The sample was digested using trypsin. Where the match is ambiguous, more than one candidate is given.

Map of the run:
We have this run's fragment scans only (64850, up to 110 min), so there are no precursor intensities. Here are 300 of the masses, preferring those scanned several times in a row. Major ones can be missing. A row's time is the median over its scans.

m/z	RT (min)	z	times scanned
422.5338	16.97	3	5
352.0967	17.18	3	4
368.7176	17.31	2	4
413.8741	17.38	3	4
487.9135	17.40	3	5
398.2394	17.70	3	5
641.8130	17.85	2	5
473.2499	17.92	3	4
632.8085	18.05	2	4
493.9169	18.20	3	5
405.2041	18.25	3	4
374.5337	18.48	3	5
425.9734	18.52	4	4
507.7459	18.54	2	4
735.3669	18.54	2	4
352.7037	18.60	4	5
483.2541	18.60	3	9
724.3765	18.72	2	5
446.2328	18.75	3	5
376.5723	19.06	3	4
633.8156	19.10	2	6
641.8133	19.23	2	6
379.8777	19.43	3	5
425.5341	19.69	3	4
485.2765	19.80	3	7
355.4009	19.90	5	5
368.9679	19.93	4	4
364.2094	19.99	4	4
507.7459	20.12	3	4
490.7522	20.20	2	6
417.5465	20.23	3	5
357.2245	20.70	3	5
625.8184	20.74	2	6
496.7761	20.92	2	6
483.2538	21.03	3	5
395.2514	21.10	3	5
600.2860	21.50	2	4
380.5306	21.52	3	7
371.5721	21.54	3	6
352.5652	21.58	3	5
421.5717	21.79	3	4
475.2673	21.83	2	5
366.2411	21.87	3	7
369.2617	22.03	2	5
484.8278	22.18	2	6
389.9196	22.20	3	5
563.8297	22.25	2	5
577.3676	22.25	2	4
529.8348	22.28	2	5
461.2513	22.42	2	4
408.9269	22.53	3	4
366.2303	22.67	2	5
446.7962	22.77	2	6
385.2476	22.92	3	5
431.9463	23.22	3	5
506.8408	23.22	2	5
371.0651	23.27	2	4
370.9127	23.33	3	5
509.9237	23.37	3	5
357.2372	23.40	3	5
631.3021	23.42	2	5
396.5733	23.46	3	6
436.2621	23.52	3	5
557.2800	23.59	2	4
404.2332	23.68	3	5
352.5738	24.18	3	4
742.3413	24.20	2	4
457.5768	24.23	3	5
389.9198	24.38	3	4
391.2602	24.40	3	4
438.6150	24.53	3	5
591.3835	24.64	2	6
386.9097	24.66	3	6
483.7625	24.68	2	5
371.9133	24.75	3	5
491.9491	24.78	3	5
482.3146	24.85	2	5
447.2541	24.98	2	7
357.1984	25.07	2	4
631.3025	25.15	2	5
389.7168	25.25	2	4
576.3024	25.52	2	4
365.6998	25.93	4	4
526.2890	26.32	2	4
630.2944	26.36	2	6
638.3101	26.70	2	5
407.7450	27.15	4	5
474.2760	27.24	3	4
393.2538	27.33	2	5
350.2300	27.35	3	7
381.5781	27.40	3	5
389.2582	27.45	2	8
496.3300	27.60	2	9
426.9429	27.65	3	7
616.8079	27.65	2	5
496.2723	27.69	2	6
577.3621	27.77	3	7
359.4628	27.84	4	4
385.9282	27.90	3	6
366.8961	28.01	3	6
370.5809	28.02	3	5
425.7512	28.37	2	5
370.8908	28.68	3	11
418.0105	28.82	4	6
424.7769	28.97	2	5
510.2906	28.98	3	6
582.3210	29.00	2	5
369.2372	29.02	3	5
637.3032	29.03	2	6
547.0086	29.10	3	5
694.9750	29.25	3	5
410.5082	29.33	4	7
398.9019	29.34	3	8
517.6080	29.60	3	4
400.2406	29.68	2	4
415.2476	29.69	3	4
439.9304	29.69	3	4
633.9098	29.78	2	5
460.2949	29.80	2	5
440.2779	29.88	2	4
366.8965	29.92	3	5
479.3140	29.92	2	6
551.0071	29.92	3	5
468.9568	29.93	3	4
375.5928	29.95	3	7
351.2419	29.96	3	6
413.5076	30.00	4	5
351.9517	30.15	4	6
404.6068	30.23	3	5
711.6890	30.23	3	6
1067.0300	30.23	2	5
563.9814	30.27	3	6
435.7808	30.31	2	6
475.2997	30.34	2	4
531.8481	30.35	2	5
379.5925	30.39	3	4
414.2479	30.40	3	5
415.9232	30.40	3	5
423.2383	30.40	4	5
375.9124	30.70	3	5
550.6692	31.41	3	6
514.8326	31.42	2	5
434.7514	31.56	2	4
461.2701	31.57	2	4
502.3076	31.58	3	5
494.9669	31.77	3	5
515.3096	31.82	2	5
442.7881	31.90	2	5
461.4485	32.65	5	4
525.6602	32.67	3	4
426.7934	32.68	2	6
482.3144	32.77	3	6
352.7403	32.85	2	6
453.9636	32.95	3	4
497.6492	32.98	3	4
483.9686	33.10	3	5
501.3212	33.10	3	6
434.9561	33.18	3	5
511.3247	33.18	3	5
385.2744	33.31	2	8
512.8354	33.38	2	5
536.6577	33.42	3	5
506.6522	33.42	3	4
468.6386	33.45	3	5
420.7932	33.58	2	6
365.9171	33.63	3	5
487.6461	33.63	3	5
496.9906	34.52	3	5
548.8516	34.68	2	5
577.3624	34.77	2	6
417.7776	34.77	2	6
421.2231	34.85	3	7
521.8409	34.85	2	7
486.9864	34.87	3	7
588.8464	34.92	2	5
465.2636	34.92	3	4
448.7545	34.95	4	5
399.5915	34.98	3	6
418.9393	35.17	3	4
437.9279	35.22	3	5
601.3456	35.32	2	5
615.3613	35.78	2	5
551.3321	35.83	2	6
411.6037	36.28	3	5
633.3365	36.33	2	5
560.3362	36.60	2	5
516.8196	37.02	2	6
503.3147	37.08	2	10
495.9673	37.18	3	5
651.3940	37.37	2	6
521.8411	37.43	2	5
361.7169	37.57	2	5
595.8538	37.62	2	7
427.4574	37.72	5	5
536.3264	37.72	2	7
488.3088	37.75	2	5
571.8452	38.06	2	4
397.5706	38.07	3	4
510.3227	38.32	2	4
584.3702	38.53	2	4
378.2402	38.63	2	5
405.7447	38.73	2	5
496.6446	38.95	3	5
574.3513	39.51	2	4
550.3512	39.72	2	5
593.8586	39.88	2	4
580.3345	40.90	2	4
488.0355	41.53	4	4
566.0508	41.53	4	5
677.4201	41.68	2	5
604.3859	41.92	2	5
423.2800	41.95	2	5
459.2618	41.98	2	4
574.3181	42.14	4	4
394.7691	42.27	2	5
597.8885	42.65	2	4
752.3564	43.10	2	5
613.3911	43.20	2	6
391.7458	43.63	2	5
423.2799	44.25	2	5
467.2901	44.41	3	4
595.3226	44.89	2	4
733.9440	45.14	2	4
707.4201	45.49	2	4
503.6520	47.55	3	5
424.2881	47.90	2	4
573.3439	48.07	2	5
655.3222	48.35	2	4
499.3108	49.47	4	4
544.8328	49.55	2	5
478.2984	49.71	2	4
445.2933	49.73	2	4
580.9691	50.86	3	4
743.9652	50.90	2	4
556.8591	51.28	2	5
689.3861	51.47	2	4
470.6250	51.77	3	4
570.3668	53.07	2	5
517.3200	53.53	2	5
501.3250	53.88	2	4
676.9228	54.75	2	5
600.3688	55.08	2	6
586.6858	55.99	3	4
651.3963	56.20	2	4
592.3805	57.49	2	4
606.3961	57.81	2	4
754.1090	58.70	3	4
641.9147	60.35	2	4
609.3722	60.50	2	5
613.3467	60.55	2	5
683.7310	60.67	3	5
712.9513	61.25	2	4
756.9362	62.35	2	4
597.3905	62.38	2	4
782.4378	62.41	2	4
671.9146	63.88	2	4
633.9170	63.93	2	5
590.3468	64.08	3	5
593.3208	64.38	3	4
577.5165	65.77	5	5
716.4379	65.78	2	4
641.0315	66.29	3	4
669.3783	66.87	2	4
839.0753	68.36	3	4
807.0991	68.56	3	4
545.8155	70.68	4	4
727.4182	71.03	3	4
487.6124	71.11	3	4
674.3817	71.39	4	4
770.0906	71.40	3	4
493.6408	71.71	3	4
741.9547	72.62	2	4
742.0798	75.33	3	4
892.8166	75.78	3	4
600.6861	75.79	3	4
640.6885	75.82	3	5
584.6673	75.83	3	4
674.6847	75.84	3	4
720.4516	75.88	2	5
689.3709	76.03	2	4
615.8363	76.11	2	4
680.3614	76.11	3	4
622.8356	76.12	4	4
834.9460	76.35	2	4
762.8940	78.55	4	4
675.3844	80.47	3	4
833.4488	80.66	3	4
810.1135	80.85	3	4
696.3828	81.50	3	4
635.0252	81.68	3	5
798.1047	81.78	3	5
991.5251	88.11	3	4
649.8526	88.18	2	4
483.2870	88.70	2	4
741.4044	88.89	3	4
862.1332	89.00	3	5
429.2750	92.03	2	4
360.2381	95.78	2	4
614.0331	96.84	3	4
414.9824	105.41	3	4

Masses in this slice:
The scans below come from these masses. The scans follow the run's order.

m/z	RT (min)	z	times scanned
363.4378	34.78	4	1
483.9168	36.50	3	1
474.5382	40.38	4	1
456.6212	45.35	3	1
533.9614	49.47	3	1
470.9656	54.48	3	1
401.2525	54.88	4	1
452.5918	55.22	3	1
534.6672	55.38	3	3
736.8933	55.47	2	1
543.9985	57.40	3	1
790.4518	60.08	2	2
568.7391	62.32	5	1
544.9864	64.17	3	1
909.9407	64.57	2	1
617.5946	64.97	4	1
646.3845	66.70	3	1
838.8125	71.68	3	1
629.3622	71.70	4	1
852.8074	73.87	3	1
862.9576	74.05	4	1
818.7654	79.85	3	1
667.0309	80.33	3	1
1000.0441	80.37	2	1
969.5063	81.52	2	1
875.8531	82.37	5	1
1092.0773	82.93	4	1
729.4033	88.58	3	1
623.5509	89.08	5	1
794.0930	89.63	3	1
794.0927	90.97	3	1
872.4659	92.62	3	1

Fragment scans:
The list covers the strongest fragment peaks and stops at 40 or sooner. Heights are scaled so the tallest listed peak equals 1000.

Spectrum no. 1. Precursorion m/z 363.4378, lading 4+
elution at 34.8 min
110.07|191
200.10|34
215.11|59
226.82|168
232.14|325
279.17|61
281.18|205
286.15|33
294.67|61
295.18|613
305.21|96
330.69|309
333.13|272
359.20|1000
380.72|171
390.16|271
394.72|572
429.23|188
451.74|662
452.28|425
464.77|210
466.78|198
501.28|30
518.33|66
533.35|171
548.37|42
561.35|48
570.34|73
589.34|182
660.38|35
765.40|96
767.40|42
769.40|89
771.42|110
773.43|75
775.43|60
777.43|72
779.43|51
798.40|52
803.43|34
Assignment: [TMTpro]-FHAGANVGC[Carbamidomethyl]GR isolated at M+1 [0.98]
Ions assigned:
110.07  imm. H
200.10  int. AGA
215.11  y2-NH3
232.14  y2
295.18  b2++
305.21  whole tag
330.69  b3++
359.20  b4++
394.72  b5++
451.74  b6++
452.28  b1
501.28  b7++
561.35  a2
589.34  b2
660.38  b3

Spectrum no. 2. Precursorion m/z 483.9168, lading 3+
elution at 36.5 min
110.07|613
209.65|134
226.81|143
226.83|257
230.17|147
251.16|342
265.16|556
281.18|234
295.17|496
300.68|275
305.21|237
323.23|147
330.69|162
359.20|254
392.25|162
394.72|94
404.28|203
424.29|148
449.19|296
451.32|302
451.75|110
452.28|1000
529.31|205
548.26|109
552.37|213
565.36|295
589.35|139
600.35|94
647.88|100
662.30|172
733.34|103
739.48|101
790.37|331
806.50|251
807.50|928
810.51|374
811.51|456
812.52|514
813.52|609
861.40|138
Assignment: [TMTpro]-FHAGANVGC[Carbamidomethyl]GR [0.99]
Ions assigned:
110.07  imm. H
295.17  b2++
305.21  whole tag
330.69  b3++
359.20  b4++
394.72  b5++
424.29  a1
449.19  y4
451.75  b6++
452.28  b1
548.26  y5
589.35  b2
662.30  y6
733.34  y7
790.37  y8
861.40  y9

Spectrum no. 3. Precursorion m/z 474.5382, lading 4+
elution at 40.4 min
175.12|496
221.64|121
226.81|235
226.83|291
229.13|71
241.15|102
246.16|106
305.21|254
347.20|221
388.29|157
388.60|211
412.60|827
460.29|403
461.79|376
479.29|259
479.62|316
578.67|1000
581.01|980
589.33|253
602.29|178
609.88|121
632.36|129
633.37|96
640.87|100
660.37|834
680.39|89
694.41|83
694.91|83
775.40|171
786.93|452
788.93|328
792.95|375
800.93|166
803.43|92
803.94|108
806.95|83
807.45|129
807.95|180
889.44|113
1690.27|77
Assignment: [TMTpro]-RIK[TMTpro]NDAELTAR [0.99]
Ions assigned:
175.12  y1
221.64  y4-H2O++
229.13  y2-NH3
246.16  y2
305.21  whole tag
347.20  y3
412.60  b5+++
460.29  y4
479.29  b7+++
479.62  b7+++ 13C
589.33  y5
609.88  b5-NH3++
660.37  y6
775.40  y7
889.44  y8

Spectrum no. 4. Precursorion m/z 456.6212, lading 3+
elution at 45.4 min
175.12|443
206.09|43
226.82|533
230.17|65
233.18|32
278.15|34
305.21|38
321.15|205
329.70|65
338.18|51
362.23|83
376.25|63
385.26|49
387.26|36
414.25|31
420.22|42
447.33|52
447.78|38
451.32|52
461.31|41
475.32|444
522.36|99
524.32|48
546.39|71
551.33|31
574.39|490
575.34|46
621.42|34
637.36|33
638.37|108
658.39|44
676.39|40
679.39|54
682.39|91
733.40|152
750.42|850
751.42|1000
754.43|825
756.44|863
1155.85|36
Assignment: [TMTpro]-GVNTAVAK[TMTpro] [0.90]
Ions assigned:
305.21  whole tag
362.23  b1
451.32  y1
461.31  b2
522.36  y2
575.34  b3
621.42  y3
658.39  b4-H2O
676.39  b4

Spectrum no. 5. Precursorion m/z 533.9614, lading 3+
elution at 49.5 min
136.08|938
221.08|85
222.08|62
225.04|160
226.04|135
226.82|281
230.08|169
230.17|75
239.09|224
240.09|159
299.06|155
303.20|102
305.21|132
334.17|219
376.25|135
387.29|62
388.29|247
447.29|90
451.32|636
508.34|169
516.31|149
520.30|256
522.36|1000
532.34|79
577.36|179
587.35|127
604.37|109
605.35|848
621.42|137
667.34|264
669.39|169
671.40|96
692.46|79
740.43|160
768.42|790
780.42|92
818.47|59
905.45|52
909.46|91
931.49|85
Assignment: [TMTpro]-AASAYYM[Oxidation]AK[TMTpro] [0.99]
Ions assigned:
136.08  imm. Y
305.21  whole tag
376.25  b1
447.29  b2
451.32  y1
516.31  b3-H2O
522.36  y2
577.36  a4
587.35  b4-H2O
605.35  b4
669.39  y3
740.43  a5
768.42  b5
931.49  b6

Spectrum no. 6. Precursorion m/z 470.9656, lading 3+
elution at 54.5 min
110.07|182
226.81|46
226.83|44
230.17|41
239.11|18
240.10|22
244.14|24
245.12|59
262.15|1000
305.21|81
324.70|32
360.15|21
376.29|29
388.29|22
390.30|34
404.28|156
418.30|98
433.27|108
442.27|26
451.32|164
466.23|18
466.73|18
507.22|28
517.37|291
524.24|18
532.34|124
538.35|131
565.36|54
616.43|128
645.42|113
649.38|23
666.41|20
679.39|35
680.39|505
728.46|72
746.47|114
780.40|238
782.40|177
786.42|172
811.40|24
Assignment: [TMTpro]-VLVEQSK[TMTpro] [0.98]
Ions assigned:
305.21  whole tag
324.70  y3-H2O++
376.29  a1
404.28  b1
451.32  y1
517.37  b2
538.35  y2
616.43  b3
649.38  y3-NH3
666.41  y3

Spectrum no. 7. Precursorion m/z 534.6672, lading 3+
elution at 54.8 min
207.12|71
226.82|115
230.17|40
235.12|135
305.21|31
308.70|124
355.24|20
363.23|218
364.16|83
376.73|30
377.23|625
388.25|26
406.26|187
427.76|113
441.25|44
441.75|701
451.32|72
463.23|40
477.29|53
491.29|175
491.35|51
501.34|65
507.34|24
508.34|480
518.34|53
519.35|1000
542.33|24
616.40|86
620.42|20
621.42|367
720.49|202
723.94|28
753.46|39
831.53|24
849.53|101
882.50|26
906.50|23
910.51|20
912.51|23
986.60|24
Assignment: [TMTpro]-TIPHEVIGK[TMTpro] [0.99]
Ions assigned:
207.12  int. PH-CO
235.12  int. PH
305.21  whole tag
364.16  int. PHE
377.23  b4++
406.26  b1
441.75  b5++
451.32  y1
463.23  int. PHEV
491.29  b6++
491.35  a2
501.34  b2-H2O
508.34  y2
519.35  b2
542.33  y7++
616.40  b3
621.42  y3
720.49  y4
753.46  b4
831.53  y5-H2O
849.53  y5
882.50  b5
986.60  y6

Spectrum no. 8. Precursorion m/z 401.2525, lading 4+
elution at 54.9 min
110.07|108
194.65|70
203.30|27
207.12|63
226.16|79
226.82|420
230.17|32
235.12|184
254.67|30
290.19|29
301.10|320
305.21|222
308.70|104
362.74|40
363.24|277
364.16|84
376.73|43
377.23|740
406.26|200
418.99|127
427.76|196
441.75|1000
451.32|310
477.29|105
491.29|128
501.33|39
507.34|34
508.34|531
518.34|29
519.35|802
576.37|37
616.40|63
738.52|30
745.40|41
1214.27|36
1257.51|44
The same neutral mass as scan 7, at another charge and at about the same time. Recurring here: that scan's b1, b2, b3, b4++, b5++, b6++, y1 and y2.
Assignment: [TMTpro]-TIPHEVIGK[TMTpro] [0.99]
Ions assigned:
110.07  imm. H
207.12  int. PH-CO
226.16  y1++
235.12  int. PH
254.67  y2++
305.21  whole tag
364.16  int. PHE
377.23  b4++
406.26  b1
441.75  b5++
451.32  y1
491.29  b6++
501.33  b2-H2O
508.34  y2
519.35  b2
616.40  b3

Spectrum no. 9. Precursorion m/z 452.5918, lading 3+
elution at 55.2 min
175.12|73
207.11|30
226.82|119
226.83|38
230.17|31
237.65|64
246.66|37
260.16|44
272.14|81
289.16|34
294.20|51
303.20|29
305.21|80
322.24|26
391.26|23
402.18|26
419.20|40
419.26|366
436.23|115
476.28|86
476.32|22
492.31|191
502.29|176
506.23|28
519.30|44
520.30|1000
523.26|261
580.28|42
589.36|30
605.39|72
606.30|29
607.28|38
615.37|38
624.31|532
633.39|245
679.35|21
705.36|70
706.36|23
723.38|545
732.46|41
Assignment: [TMTpro]-NTIVTSFNR [0.99]
Ions assigned:
175.12  y1
272.14  y2-NH3
289.16  y2
305.21  whole tag
391.26  a1
419.20  y3-NH3
419.26  b1
436.23  y3
492.31  a2
502.29  b2-H2O
506.23  y4-NH3
520.30  b2
523.26  y4
605.39  a3
606.30  y5-H2O
607.28  y5-NH3
615.37  b3-H2O
624.31  y5
633.39  b3
705.36  y6-H2O
706.36  y6-NH3
723.38  y6
732.46  b4

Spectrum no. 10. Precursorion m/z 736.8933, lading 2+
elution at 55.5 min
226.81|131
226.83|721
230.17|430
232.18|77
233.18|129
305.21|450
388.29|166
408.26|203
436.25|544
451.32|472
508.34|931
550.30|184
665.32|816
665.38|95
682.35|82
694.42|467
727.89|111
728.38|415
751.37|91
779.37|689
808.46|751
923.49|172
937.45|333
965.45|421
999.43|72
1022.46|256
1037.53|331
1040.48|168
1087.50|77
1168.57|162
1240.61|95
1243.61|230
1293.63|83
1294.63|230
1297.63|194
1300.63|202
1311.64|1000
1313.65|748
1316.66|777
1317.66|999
Assignment: [TMTpro]-MNDNWGK[TMTpro] [0.99]
Ions assigned:
305.21  whole tag
408.26  a1
436.25  b1
451.32  y1
508.34  y2
550.30  b2
665.32  b3
694.42  y3
727.89  precursor-H2O++
728.38  precursor-NH3++
751.37  a4
779.37  b4
808.46  y4
923.49  y5
937.45  a5
965.45  b5
1022.46  b6
1037.53  y6

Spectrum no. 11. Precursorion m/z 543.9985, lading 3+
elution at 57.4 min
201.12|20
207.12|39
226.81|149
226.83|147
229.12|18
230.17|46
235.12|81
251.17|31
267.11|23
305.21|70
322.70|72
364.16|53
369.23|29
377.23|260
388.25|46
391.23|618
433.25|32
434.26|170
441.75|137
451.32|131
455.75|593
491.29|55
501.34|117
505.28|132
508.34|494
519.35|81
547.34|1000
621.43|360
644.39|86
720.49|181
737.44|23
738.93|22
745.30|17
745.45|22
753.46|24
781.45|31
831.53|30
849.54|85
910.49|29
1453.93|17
Relative to scan 8, this peptide measures about 27.99 Da heavier. The peaks in common include that scan's y1 and y2. Shifted by that mass, divided by the ion's charge: that scan's b1 to 434.26, b2 to 547.34, b3 to 644.39, b4++ to 391.23, b5++ to 455.75.
Assignment: [TMTpro]-T[Formyl]IPHEVIGK[TMTpro] [0.90]
Ions assigned:
201.12  int. EV-CO
207.12  int. PH-CO
229.12  int. EV
235.12  int. PH
267.11  int. HE
305.21  whole tag
364.16  int. PHE
391.23  b4++
434.26  b1
451.32  y1
455.75  b5++
505.28  b6++
508.34  y2
519.35  a2
547.34  b2
621.43  y3
644.39  b3
720.49  y4
753.46  a4
781.45  b4
831.53  y5-H2O
849.54  y5
910.49  b5

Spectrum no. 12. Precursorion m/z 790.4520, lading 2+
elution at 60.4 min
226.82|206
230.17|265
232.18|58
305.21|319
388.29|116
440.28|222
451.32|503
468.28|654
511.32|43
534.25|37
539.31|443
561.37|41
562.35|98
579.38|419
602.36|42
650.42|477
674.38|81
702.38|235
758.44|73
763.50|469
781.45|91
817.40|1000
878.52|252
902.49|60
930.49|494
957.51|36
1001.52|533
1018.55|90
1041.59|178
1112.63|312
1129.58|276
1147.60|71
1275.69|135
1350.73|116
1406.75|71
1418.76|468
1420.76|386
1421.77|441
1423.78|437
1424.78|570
Assignment: [TMTpro]-YAYDLAQK[TMTpro] [0.99]
Ions assigned:
305.21  whole tag
440.28  a1
451.32  y1
468.28  b1
511.32  a2
539.31  b2
561.37  y2-H2O
562.35  y2-NH3
579.38  y2
650.42  y3
674.38  a3
702.38  b3
763.50  y4
781.45  precursor-H2O++
817.40  b4
878.52  y5
902.49  a5
930.49  b5
1001.52  b6
1041.59  y6
1112.63  y7
1129.58  b7

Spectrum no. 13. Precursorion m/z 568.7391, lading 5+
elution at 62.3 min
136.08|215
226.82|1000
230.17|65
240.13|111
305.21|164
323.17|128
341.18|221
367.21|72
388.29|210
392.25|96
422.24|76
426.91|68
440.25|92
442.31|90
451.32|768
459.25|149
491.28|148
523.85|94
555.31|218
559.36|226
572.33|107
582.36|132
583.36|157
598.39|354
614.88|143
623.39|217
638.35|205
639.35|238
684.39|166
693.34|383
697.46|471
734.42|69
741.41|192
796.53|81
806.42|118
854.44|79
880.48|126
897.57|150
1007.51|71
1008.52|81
Assignment: [TMTpro]-SADDLEK[TMTpro]NIQAYK[TMTpro]K[TMTpro] [0.99]
Ions assigned:
136.08  imm. Y
305.21  whole tag
392.25  b1
442.31  y2++
451.32  y1
523.85  y3++
559.36  y4++
614.88  y5-NH3++
623.39  y5++
684.39  b7++
693.34  b4
741.41  b8++
806.42  b5

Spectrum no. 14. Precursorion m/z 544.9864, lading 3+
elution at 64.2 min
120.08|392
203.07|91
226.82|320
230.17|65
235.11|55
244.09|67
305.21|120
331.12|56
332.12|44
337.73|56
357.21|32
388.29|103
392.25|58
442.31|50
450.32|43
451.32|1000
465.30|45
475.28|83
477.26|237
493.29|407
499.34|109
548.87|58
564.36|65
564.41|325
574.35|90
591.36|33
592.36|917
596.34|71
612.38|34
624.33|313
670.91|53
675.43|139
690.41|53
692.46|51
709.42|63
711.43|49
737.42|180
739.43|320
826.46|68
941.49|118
Assignment: [TMTpro]-STVFSDQLK[TMTpro] [0.99]
Ions assigned:
120.08  imm. F
203.07  int. SD
235.11  int. FS
244.09  int. DQ
305.21  whole tag
331.12  int. SDQ
392.25  b1
451.32  y1
465.30  a2
475.28  b2-H2O
493.29  b2
564.36  a3
574.35  b3-H2O
592.36  b3
675.43  y3-NH3
692.46  y3
711.43  a4
739.43  b4
826.46  b5
941.49  b6

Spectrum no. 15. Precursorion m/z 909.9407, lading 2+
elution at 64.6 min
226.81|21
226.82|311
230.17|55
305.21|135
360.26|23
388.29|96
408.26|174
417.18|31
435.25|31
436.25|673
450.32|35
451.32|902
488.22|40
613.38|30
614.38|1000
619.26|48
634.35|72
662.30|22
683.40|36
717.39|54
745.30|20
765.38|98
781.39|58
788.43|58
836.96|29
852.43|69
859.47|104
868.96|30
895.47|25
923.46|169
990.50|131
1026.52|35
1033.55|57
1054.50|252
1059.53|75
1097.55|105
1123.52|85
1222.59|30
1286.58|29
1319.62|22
Assignment: [TMTpro]-MPTM[Oxidation]AAMC[Trioxidation]YK[TMTpro] [0.90]
Ions assigned:
305.21  whole tag
408.26  a1
417.18  int. PTM[Oxidation]A
436.25  b1
451.32  y1
488.22  int. PTM[Oxidation]AA
614.38  y2
619.26  int. PTM[Oxidation]AAM
634.35  b3
717.39  b4-CH4SO
765.38  y3
781.39  b4
788.43  b5-CH4SO
852.43  b5
859.47  b6-CH4SO
895.47  a6
923.46  b6
990.50  b7-CH4SO
1026.52  a7
1054.50  b7
1286.58  y8
1319.62  y9-CH4SO

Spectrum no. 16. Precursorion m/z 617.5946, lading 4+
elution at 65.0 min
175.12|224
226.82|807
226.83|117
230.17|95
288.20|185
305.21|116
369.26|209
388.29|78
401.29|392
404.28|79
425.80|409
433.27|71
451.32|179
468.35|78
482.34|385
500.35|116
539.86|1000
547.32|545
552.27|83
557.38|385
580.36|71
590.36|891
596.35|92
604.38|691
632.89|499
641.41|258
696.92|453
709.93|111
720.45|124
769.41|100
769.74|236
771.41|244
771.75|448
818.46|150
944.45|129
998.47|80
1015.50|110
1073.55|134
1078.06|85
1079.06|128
Assignment: [TMTpro]-K[TMTpro]LLDEGQAGDNC[Carbamidomethyl]GVLLR isolated at M+1 [0.95]; or [TMTpro]-K[TMTpro]LLDEGQAGDN[Deamidated]C[Carbamidomethyl]GVLLR [0.05]
Ions assigned, assuming the first:
175.12  y1
288.20  y2
305.21  whole tag
369.26  b1++
401.29  y3
425.80  b2++
482.34  b3++
500.35  y4
539.86  b4++
557.38  y5
604.38  b5++
632.89  b6++
696.92  b7++
818.46  b10++

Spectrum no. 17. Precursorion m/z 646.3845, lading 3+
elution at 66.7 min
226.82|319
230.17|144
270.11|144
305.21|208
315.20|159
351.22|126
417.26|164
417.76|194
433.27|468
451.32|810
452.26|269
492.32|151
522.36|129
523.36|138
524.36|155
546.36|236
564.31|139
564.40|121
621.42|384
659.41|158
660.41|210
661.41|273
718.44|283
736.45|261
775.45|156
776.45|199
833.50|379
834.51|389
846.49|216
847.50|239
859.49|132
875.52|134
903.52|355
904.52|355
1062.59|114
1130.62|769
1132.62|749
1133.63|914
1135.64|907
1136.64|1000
Assignment: [TMTpro]-QLTAQGLSPDGLK[TMTpro] isolated at M+1 [0.99]
Ions assigned:
270.11  int. PDG
305.21  whole tag
417.26  y5++
417.76  y5++ 13C
433.27  b1
451.32  y1
546.36  b2
564.40  y2
621.42  y3
718.44  b4
736.45  y4
833.50  y5
834.51  y5 13C
846.49  b5
847.50  b5 13C
875.52  a6
903.52  b6
904.52  b6 13C

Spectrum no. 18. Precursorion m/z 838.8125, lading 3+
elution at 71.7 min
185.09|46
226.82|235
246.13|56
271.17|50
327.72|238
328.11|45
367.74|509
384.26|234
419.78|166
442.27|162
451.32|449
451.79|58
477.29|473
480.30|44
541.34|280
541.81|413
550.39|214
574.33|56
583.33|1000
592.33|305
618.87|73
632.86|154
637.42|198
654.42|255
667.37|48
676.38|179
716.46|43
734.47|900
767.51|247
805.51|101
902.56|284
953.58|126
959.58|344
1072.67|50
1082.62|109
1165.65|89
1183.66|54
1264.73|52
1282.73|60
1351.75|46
Assignment: [TMTpro]-HVLLADETVC[Carbamidomethyl]IGPAPSVK[TMTpro] [0.99]
Ions assigned:
185.09  int. PS
271.17  b2++
327.72  b3++
367.74  y4++
384.26  b4++
419.78  b5++
442.27  b1
451.32  y1
451.79  y6++
477.29  b6++
480.30  y7++
541.34  b2
541.81  b7++
550.39  y2
583.33  b8-H2O++
592.33  b8++
632.86  b9-H2O++
637.42  y3
654.42  b3
716.46  y4-H2O
734.47  y4
767.51  b4
805.51  y5
902.56  y6
953.58  b6
959.58  y7
1072.67  y8
1082.62  b7
1165.65  b8-H2O
1183.66  b8
1264.73  b9-H2O
1282.73  b9

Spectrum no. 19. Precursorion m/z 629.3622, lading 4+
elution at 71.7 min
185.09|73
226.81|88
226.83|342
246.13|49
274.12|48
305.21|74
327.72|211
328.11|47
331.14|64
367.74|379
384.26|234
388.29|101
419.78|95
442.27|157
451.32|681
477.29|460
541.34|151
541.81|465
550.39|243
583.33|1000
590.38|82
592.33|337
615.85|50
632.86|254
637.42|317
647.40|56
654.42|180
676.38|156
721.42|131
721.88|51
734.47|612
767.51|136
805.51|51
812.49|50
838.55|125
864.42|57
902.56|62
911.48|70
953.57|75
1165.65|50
The same neutral mass as scan 18, in a different charge state and at about the same time. The peaks in common include scan 18's b8++, y1, y2, y3, y4, y4++, y5 and y6.
Assignment: [TMTpro]-HVLLADETVC[Carbamidomethyl]IGPAPSVK[TMTpro] [0.99]
Ions assigned:
185.09  int. PS
246.13  int. C[Carbamidomethyl]I-CO
274.12  int. C[Carbamidomethyl]I
305.21  whole tag
327.72  b3++
331.14  int. C[Carbamidomethyl]IG
367.74  y4++
384.26  b4++
419.78  b5++
442.27  b1
451.32  y1
477.29  b6++
541.34  b2
541.81  b7++
550.39  y2
583.33  b8-H2O++
592.33  b8++
632.86  b9-H2O++
637.42  y3
654.42  b3
721.88  b10++
734.47  y4
767.51  b4
805.51  y5
838.55  b5
902.56  y6
953.57  b6
1165.65  b8-H2O

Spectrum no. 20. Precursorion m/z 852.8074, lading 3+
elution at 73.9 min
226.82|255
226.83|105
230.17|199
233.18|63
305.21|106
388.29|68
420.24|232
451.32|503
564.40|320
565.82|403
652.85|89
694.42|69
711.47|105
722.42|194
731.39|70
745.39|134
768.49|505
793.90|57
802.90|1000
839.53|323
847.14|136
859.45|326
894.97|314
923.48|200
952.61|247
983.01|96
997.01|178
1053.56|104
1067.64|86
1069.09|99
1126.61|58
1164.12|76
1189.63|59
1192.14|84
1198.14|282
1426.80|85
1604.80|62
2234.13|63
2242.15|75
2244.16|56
Assignment: [TMTpro]-DYK[TMTpro]DSSGQDLAGFLK[TMTpro] [0.99]
Ions assigned:
305.21  whole tag
420.24  b1
451.32  y1
564.40  y2
565.82  b4++
652.85  b6++
711.47  y3
745.39  b8++
768.49  y4
793.90  b9-H2O++
802.90  b9++
839.53  y5
847.14  precursor-NH3+++
859.45  b10++
894.97  b11++
923.48  b12++
952.61  y6
997.01  b13++
1053.56  b14++
1067.64  y7
1069.09  y14++
1426.80  y11
1604.80  b9

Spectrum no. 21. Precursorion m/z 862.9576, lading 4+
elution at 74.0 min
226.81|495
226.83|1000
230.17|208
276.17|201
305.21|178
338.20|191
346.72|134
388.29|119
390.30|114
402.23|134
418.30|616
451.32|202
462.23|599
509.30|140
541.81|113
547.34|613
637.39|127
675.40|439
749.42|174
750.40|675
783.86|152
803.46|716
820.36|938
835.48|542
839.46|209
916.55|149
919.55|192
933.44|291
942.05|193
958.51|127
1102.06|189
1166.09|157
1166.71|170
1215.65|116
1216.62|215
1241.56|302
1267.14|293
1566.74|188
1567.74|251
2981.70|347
Assignment: [TMTpro]-IEQQLTTGAGFK[TMTpro]PIDGNHIGWDGETR [0.99]
Ions assigned:
276.17  y2
305.21  whole tag
390.30  a1
418.30  b1
462.23  y4
547.34  b2
675.40  b3
783.86  y14++
803.46  b4
820.36  y7
839.46  b18+++
933.44  y8
942.05  b12++
1102.06  y17++
1166.09  y19++
1216.62  y20++
1241.56  y11
1267.14  y21++
1566.74  y14
1567.74  y14 13C

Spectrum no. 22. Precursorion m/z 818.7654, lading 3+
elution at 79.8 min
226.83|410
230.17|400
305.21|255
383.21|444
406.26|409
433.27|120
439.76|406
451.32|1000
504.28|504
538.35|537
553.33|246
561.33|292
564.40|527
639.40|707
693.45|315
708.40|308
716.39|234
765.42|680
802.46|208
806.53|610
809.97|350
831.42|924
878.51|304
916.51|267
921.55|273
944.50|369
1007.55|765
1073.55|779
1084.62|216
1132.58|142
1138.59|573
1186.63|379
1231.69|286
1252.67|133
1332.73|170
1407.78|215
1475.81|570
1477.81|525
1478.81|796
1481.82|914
Assignment: [TMTpro]-QQFGLEMIASENYTSK[TMTpro] [0.99]
Ions assigned:
305.21  whole tag
433.27  b1
451.32  y1
538.35  y2
561.33  b2
639.40  y3
708.40  b3
765.42  b4
802.46  y4
878.51  b5
916.51  y5
1007.55  b6
1132.58  y7
1138.59  b7
Likely interfering peptide: [TMTpro]-TFYDLELK[TMTpro], charge 2, m/z 818.98; its peaks: b2 553.33, y2 564.40, y3 693.45, b3 716.39, y4 806.53, b4 831.42, y5 921.55, b5 944.50, b6 1073.55, y6 1084.62, b7 1186.63, y7 1231.69

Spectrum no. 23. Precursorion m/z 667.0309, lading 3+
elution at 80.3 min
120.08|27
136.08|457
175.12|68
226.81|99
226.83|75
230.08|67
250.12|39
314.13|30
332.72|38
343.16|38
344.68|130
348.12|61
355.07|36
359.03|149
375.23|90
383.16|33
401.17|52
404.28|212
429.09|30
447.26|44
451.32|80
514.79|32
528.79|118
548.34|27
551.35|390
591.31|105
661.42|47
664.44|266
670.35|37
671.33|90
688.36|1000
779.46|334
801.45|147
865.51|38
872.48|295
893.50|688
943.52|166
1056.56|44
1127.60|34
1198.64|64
Assignment: [TMTpro]-VFIDNYAAIPSESIR [0.99]
Ions assigned:
120.08  imm. F
136.08  imm. Y
175.12  y1
230.08  int. DN
314.13  int. PSE
343.16  int. IDN
344.68  y6++
375.23  y3
401.17  int. PSES
404.28  b1
551.35  b2
591.31  y5
664.44  b3
670.35  y6-H2O
671.33  y6-NH3
688.36  y6
779.46  b4
801.45  y7
865.51  a5
872.48  y8
893.50  b5
943.52  y9
1056.56  b6
1127.60  b7
1198.64  b8

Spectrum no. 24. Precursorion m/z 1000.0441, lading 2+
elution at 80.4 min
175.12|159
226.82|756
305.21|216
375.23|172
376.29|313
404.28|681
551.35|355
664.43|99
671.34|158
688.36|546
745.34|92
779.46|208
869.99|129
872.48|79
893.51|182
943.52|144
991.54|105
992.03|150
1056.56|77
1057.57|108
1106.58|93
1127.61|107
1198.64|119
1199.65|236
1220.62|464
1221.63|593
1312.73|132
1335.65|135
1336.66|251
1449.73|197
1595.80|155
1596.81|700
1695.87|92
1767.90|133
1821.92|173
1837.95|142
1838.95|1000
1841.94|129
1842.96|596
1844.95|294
Same neutral mass as scan 23, at another charge and at about the same time. The peaks in common include scan 23's b6, b7, b8, y1, y3, y6, y8 and y9.
Assignment: [TMTpro]-VFIDNYAAIPSESIR [0.99]
Ions assigned:
175.12  y1
305.21  whole tag
375.23  y3
376.29  a1
404.28  b1
551.35  b2
664.43  b3
671.34  y6-NH3
688.36  y6
779.46  b4
872.48  y8
893.51  b5
943.52  y9
1056.56  b6
1106.58  y10
1127.61  b7
1198.64  b8
1220.62  y11
1221.63  y11 13C
1335.65  y12
1595.80  y14

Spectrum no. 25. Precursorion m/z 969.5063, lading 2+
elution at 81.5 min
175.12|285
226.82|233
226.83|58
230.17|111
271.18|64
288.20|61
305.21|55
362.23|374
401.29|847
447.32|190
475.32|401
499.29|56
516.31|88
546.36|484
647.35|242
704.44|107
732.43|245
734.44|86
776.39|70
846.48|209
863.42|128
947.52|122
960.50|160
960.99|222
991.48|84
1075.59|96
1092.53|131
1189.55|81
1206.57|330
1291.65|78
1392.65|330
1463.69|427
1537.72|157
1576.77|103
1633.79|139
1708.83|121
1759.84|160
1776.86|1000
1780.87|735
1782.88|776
Assignment: [TMTpro]-GIAWNTQSEMDLLR [0.99]
Ions assigned:
175.12  y1
271.18  y2-NH3
288.20  y2
305.21  whole tag
362.23  b1
401.29  y3
447.32  a2
475.32  b2
499.29  y4-NH3
516.31  y4
546.36  b3
647.35  y5
704.44  a4
732.43  b4
776.39  y6
846.48  b5
863.42  y7
947.52  b6
960.50  precursor-H2O++
960.99  precursor-NH3++
991.48  y8
1075.59  b7
1092.53  y9
1189.55  y10-NH3
1206.57  y10
1291.65  b9
1392.65  y11
1463.69  y12
1537.72  b11
1576.77  y13
1633.79  b12-NH3

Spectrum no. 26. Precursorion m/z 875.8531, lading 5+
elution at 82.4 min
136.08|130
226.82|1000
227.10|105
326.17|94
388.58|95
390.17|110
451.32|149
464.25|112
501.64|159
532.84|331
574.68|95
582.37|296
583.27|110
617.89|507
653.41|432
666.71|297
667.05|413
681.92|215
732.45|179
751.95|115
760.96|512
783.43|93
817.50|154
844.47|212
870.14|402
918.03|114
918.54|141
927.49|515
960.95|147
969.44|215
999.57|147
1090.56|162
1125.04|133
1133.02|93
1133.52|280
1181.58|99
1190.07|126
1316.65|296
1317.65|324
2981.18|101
Assignment: [TMTpro]-K[TMTpro]GGVNVAAGTGISNYINTIPVEEQPEYPGNLELER, carrying a calcium ion in place of two protons (+37.947 Da) at an undetermined site [0.40]
Ions assigned:
136.08  imm. Y
227.10  int. PE
390.17  int. PEY
464.25  y8++
532.84  b5++
582.37  b6++
617.89  b7++
653.41  b8++
681.92  b9++
732.45  b10++
751.95  b11-H2O++
760.96  b11++
817.50  b12++
918.03  b14++
918.54  b14++ 13C
927.49  y8
999.57  b15++
1090.56  y9
1133.02  y19++
1316.65  y11
1317.65  y11 13C

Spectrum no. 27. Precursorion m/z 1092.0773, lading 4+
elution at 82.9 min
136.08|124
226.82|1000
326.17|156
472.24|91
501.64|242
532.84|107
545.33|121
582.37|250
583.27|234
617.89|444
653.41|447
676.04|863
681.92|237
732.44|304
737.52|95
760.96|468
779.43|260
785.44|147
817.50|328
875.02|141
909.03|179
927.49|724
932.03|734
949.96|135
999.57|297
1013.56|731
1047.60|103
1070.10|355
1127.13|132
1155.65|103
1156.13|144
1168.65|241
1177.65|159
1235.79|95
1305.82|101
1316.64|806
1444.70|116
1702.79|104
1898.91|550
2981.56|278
Assignment: [TMTpro]-K[TMTpro]GGVNVAAGTGIS[Formyl]NYINTIPVEEQPEYPGNLELER [0.90]
Ions assigned:
136.08  imm. Y
326.17  int. PVE
532.84  b5++
582.37  b6++
583.27  int. PVEEQ
617.89  b7++
653.41  b8++
681.92  b9++
732.44  b10++
737.52  b1
760.96  b11++
817.50  b12++
875.02  b13++
927.49  y8
932.03  b14++
949.96  y16++
1013.56  b15++
1070.10  b16++
1127.13  b17++
1168.65  b18-H2O++
1177.65  b18++
1305.82  b8
1316.64  y11
1444.70  y12
1702.79  y14
1898.91  y16

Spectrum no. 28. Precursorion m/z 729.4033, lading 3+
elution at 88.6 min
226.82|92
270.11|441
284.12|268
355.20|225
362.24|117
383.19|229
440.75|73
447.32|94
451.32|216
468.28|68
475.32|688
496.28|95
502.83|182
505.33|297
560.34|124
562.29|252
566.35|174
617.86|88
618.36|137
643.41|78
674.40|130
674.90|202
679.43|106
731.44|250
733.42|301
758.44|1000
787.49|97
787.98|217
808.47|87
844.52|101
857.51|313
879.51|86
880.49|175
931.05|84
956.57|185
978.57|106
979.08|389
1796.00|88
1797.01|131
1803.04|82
Assignment: [TMTpro]-TVPMFNEALAELN[Deamidated]K[TMTpro] [0.99]
Ions assigned:
451.32  y1
505.33  b2
566.35  y2
679.43  y3
733.42  b4
808.47  y4
879.51  y5
880.49  b5

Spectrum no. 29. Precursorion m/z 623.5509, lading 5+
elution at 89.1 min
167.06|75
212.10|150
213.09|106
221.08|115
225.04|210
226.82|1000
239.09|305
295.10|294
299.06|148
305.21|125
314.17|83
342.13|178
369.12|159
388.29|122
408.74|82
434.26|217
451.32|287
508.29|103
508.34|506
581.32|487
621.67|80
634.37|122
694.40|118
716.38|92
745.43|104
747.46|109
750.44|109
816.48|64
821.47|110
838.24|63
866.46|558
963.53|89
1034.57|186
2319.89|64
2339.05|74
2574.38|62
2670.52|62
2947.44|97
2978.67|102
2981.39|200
Assignment: [TMTpro]-EFIGDPDEVK[TMTpro]AAIEAVANQGK[TMTpro] [0.90]
Ions assigned:
305.21  whole tag
314.17  int. AIE
342.13  int. PDE
434.26  b1
451.32  y1
508.34  y2
581.32  b2
694.40  b3
750.44  y4
821.47  y5
866.46  b5

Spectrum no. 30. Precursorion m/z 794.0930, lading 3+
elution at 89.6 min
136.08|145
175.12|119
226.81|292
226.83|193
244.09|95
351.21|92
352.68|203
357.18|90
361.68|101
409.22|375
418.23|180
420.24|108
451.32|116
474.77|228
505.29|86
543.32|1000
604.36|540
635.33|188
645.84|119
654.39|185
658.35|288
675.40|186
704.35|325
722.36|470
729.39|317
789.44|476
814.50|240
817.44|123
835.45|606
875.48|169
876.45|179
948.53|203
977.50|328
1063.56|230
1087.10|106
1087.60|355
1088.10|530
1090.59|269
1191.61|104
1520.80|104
Assignment: [TMTpro]-DSQSLLDQVITFAN[Deamidated]GPLTR [0.99]
Ions assigned:
175.12  y1
244.09  int. DQ
357.18  int. LDQ
420.24  b1
543.32  y5
635.33  b3
658.35  y6
704.35  b4-H2O
722.36  b4
729.39  y7
817.44  b5-H2O
835.45  b5
876.45  y8
948.53  b6
977.50  y9
1063.56  b7
1090.59  y10
1191.61  b8

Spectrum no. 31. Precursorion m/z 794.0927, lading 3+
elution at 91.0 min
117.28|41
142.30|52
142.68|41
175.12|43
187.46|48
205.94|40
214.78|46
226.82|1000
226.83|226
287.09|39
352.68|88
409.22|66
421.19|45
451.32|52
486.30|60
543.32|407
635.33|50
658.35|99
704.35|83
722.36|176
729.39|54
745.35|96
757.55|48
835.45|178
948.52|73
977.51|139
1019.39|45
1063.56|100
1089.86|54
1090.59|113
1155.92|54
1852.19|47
The same precursor as scan 30. The peaks in common include scan 30's b6, b7, y1, y5, y6, y7, y9 and y10.
Assignment: [TMTpro]-DSQSLLDQVITFAN[Deamidated]GPLTR [0.99]
Ions assigned:
175.12  y1
486.30  y4
543.32  y5
635.33  b3
658.35  y6
704.35  b4-H2O
722.36  b4
729.39  y7
835.45  b5
948.52  b6
977.51  y9
1063.56  b7
1090.59  y10

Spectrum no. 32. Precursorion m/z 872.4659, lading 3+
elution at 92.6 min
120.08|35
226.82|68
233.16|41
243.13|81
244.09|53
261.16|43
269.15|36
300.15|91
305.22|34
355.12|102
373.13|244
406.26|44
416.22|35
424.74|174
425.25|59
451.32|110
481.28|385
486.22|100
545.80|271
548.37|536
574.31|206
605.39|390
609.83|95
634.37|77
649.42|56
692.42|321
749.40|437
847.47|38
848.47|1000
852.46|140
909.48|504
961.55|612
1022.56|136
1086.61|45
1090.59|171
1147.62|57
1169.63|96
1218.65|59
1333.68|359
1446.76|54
Assignment: [TMTpro]-TLDDVIEGADIFLGC[Carbamidomethyl]SGPK[TMTpro] [0.99]
Ions assigned:
120.08  imm. F
233.16  int. IF-CO
243.13  int. IE
244.09  int. GAD
261.16  int. IF
300.15  int. IEG
305.22  whole tag
373.13  int. EGAD
406.26  b1
451.32  y1
548.37  y2
605.39  y3
634.37  b3
692.42  y4
749.40  b4
848.47  b5
852.46  y5
909.48  y6
961.55  b6
1022.56  y7
1090.59  b7
1147.62  b8
1169.63  y8
1218.65  b9
1333.68  b10
1446.76  b11

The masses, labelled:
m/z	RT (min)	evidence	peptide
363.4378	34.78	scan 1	[TMTpro]-FHAGANVGC[Carbamidomethyl]GR isolated at M+1
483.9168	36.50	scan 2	[TMTpro]-FHAGANVGC[Carbamidomethyl]GR
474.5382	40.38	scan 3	[TMTpro]-RIK[TMTpro]NDAELTAR
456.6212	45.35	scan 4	[TMTpro]-GVNTAVAK[TMTpro]
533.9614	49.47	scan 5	[TMTpro]-AASAYYM[Oxidation]AK[TMTpro]
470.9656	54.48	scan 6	[TMTpro]-VLVEQSK[TMTpro]
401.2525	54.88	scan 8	[TMTpro]-TIPHEVIGK[TMTpro]
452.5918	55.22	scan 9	[TMTpro]-NTIVTSFNR
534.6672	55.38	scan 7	[TMTpro]-TIPHEVIGK[TMTpro]
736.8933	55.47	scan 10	[TMTpro]-MNDNWGK[TMTpro]
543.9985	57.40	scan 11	[TMTpro]-T[Formyl]IPHEVIGK[TMTpro]
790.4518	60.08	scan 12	[TMTpro]-YAYDLAQK[TMTpro]
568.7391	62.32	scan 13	[TMTpro]-SADDLEK[TMTpro]NIQAYK[TMTpro]K[TMTpro]
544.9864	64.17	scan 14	[TMTpro]-STVFSDQLK[TMTpro]
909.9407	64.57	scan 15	[TMTpro]-MPTM[Oxidation]AAMC[Trioxidation]YK[TMTpro]
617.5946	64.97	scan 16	[TMTpro]-K[TMTpro]LLDEGQAGDNC[Carbamidomethyl]GVLLR isolated at M+1
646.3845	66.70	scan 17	[TMTpro]-QLTAQGLSPDGLK[TMTpro] isolated at M+1
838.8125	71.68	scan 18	[TMTpro]-HVLLADETVC[Carbamidomethyl]IGPAPSVK[TMTpro]
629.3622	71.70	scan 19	[TMTpro]-HVLLADETVC[Carbamidomethyl]IGPAPSVK[TMTpro]
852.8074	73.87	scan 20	[TMTpro]-DYK[TMTpro]DSSGQDLAGFLK[TMTpro]
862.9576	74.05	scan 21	[TMTpro]-IEQQLTTGAGFK[TMTpro]PIDGNHIGWDGETR
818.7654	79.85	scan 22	[TMTpro]-QQFGLEMIASENYTSK[TMTpro]
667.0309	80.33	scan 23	[TMTpro]-VFIDNYAAIPSESIR
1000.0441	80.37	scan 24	[TMTpro]-VFIDNYAAIPSESIR
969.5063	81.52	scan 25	[TMTpro]-GIAWNTQSEMDLLR
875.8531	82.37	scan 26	[TMTpro]-K[TMTpro]GGVNVAAGTGISNYINTIPVEEQPEYPGNLELER with a calcium ion in place of two protons (+37.947 Da); the site is not settled (only a guess)
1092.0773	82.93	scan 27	[TMTpro]-K[TMTpro]GGVNVAAGTGIS[Formyl]NYINTIPVEEQPEYPGNLELER
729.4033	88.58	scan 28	[TMTpro]-TVPMFNEALAELN[Deamidated]K[TMTpro]
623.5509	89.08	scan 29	[TMTpro]-EFIGDPDEVK[TMTpro]AAIEAVANQGK[TMTpro]
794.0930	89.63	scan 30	[TMTpro]-DSQSLLDQVITFAN[Deamidated]GPLTR
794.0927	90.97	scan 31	[TMTpro]-DSQSLLDQVITFAN[Deamidated]GPLTR
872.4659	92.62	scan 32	[TMTpro]-TLDDVIEGADIFLGC[Carbamidomethyl]SGPK[TMTpro]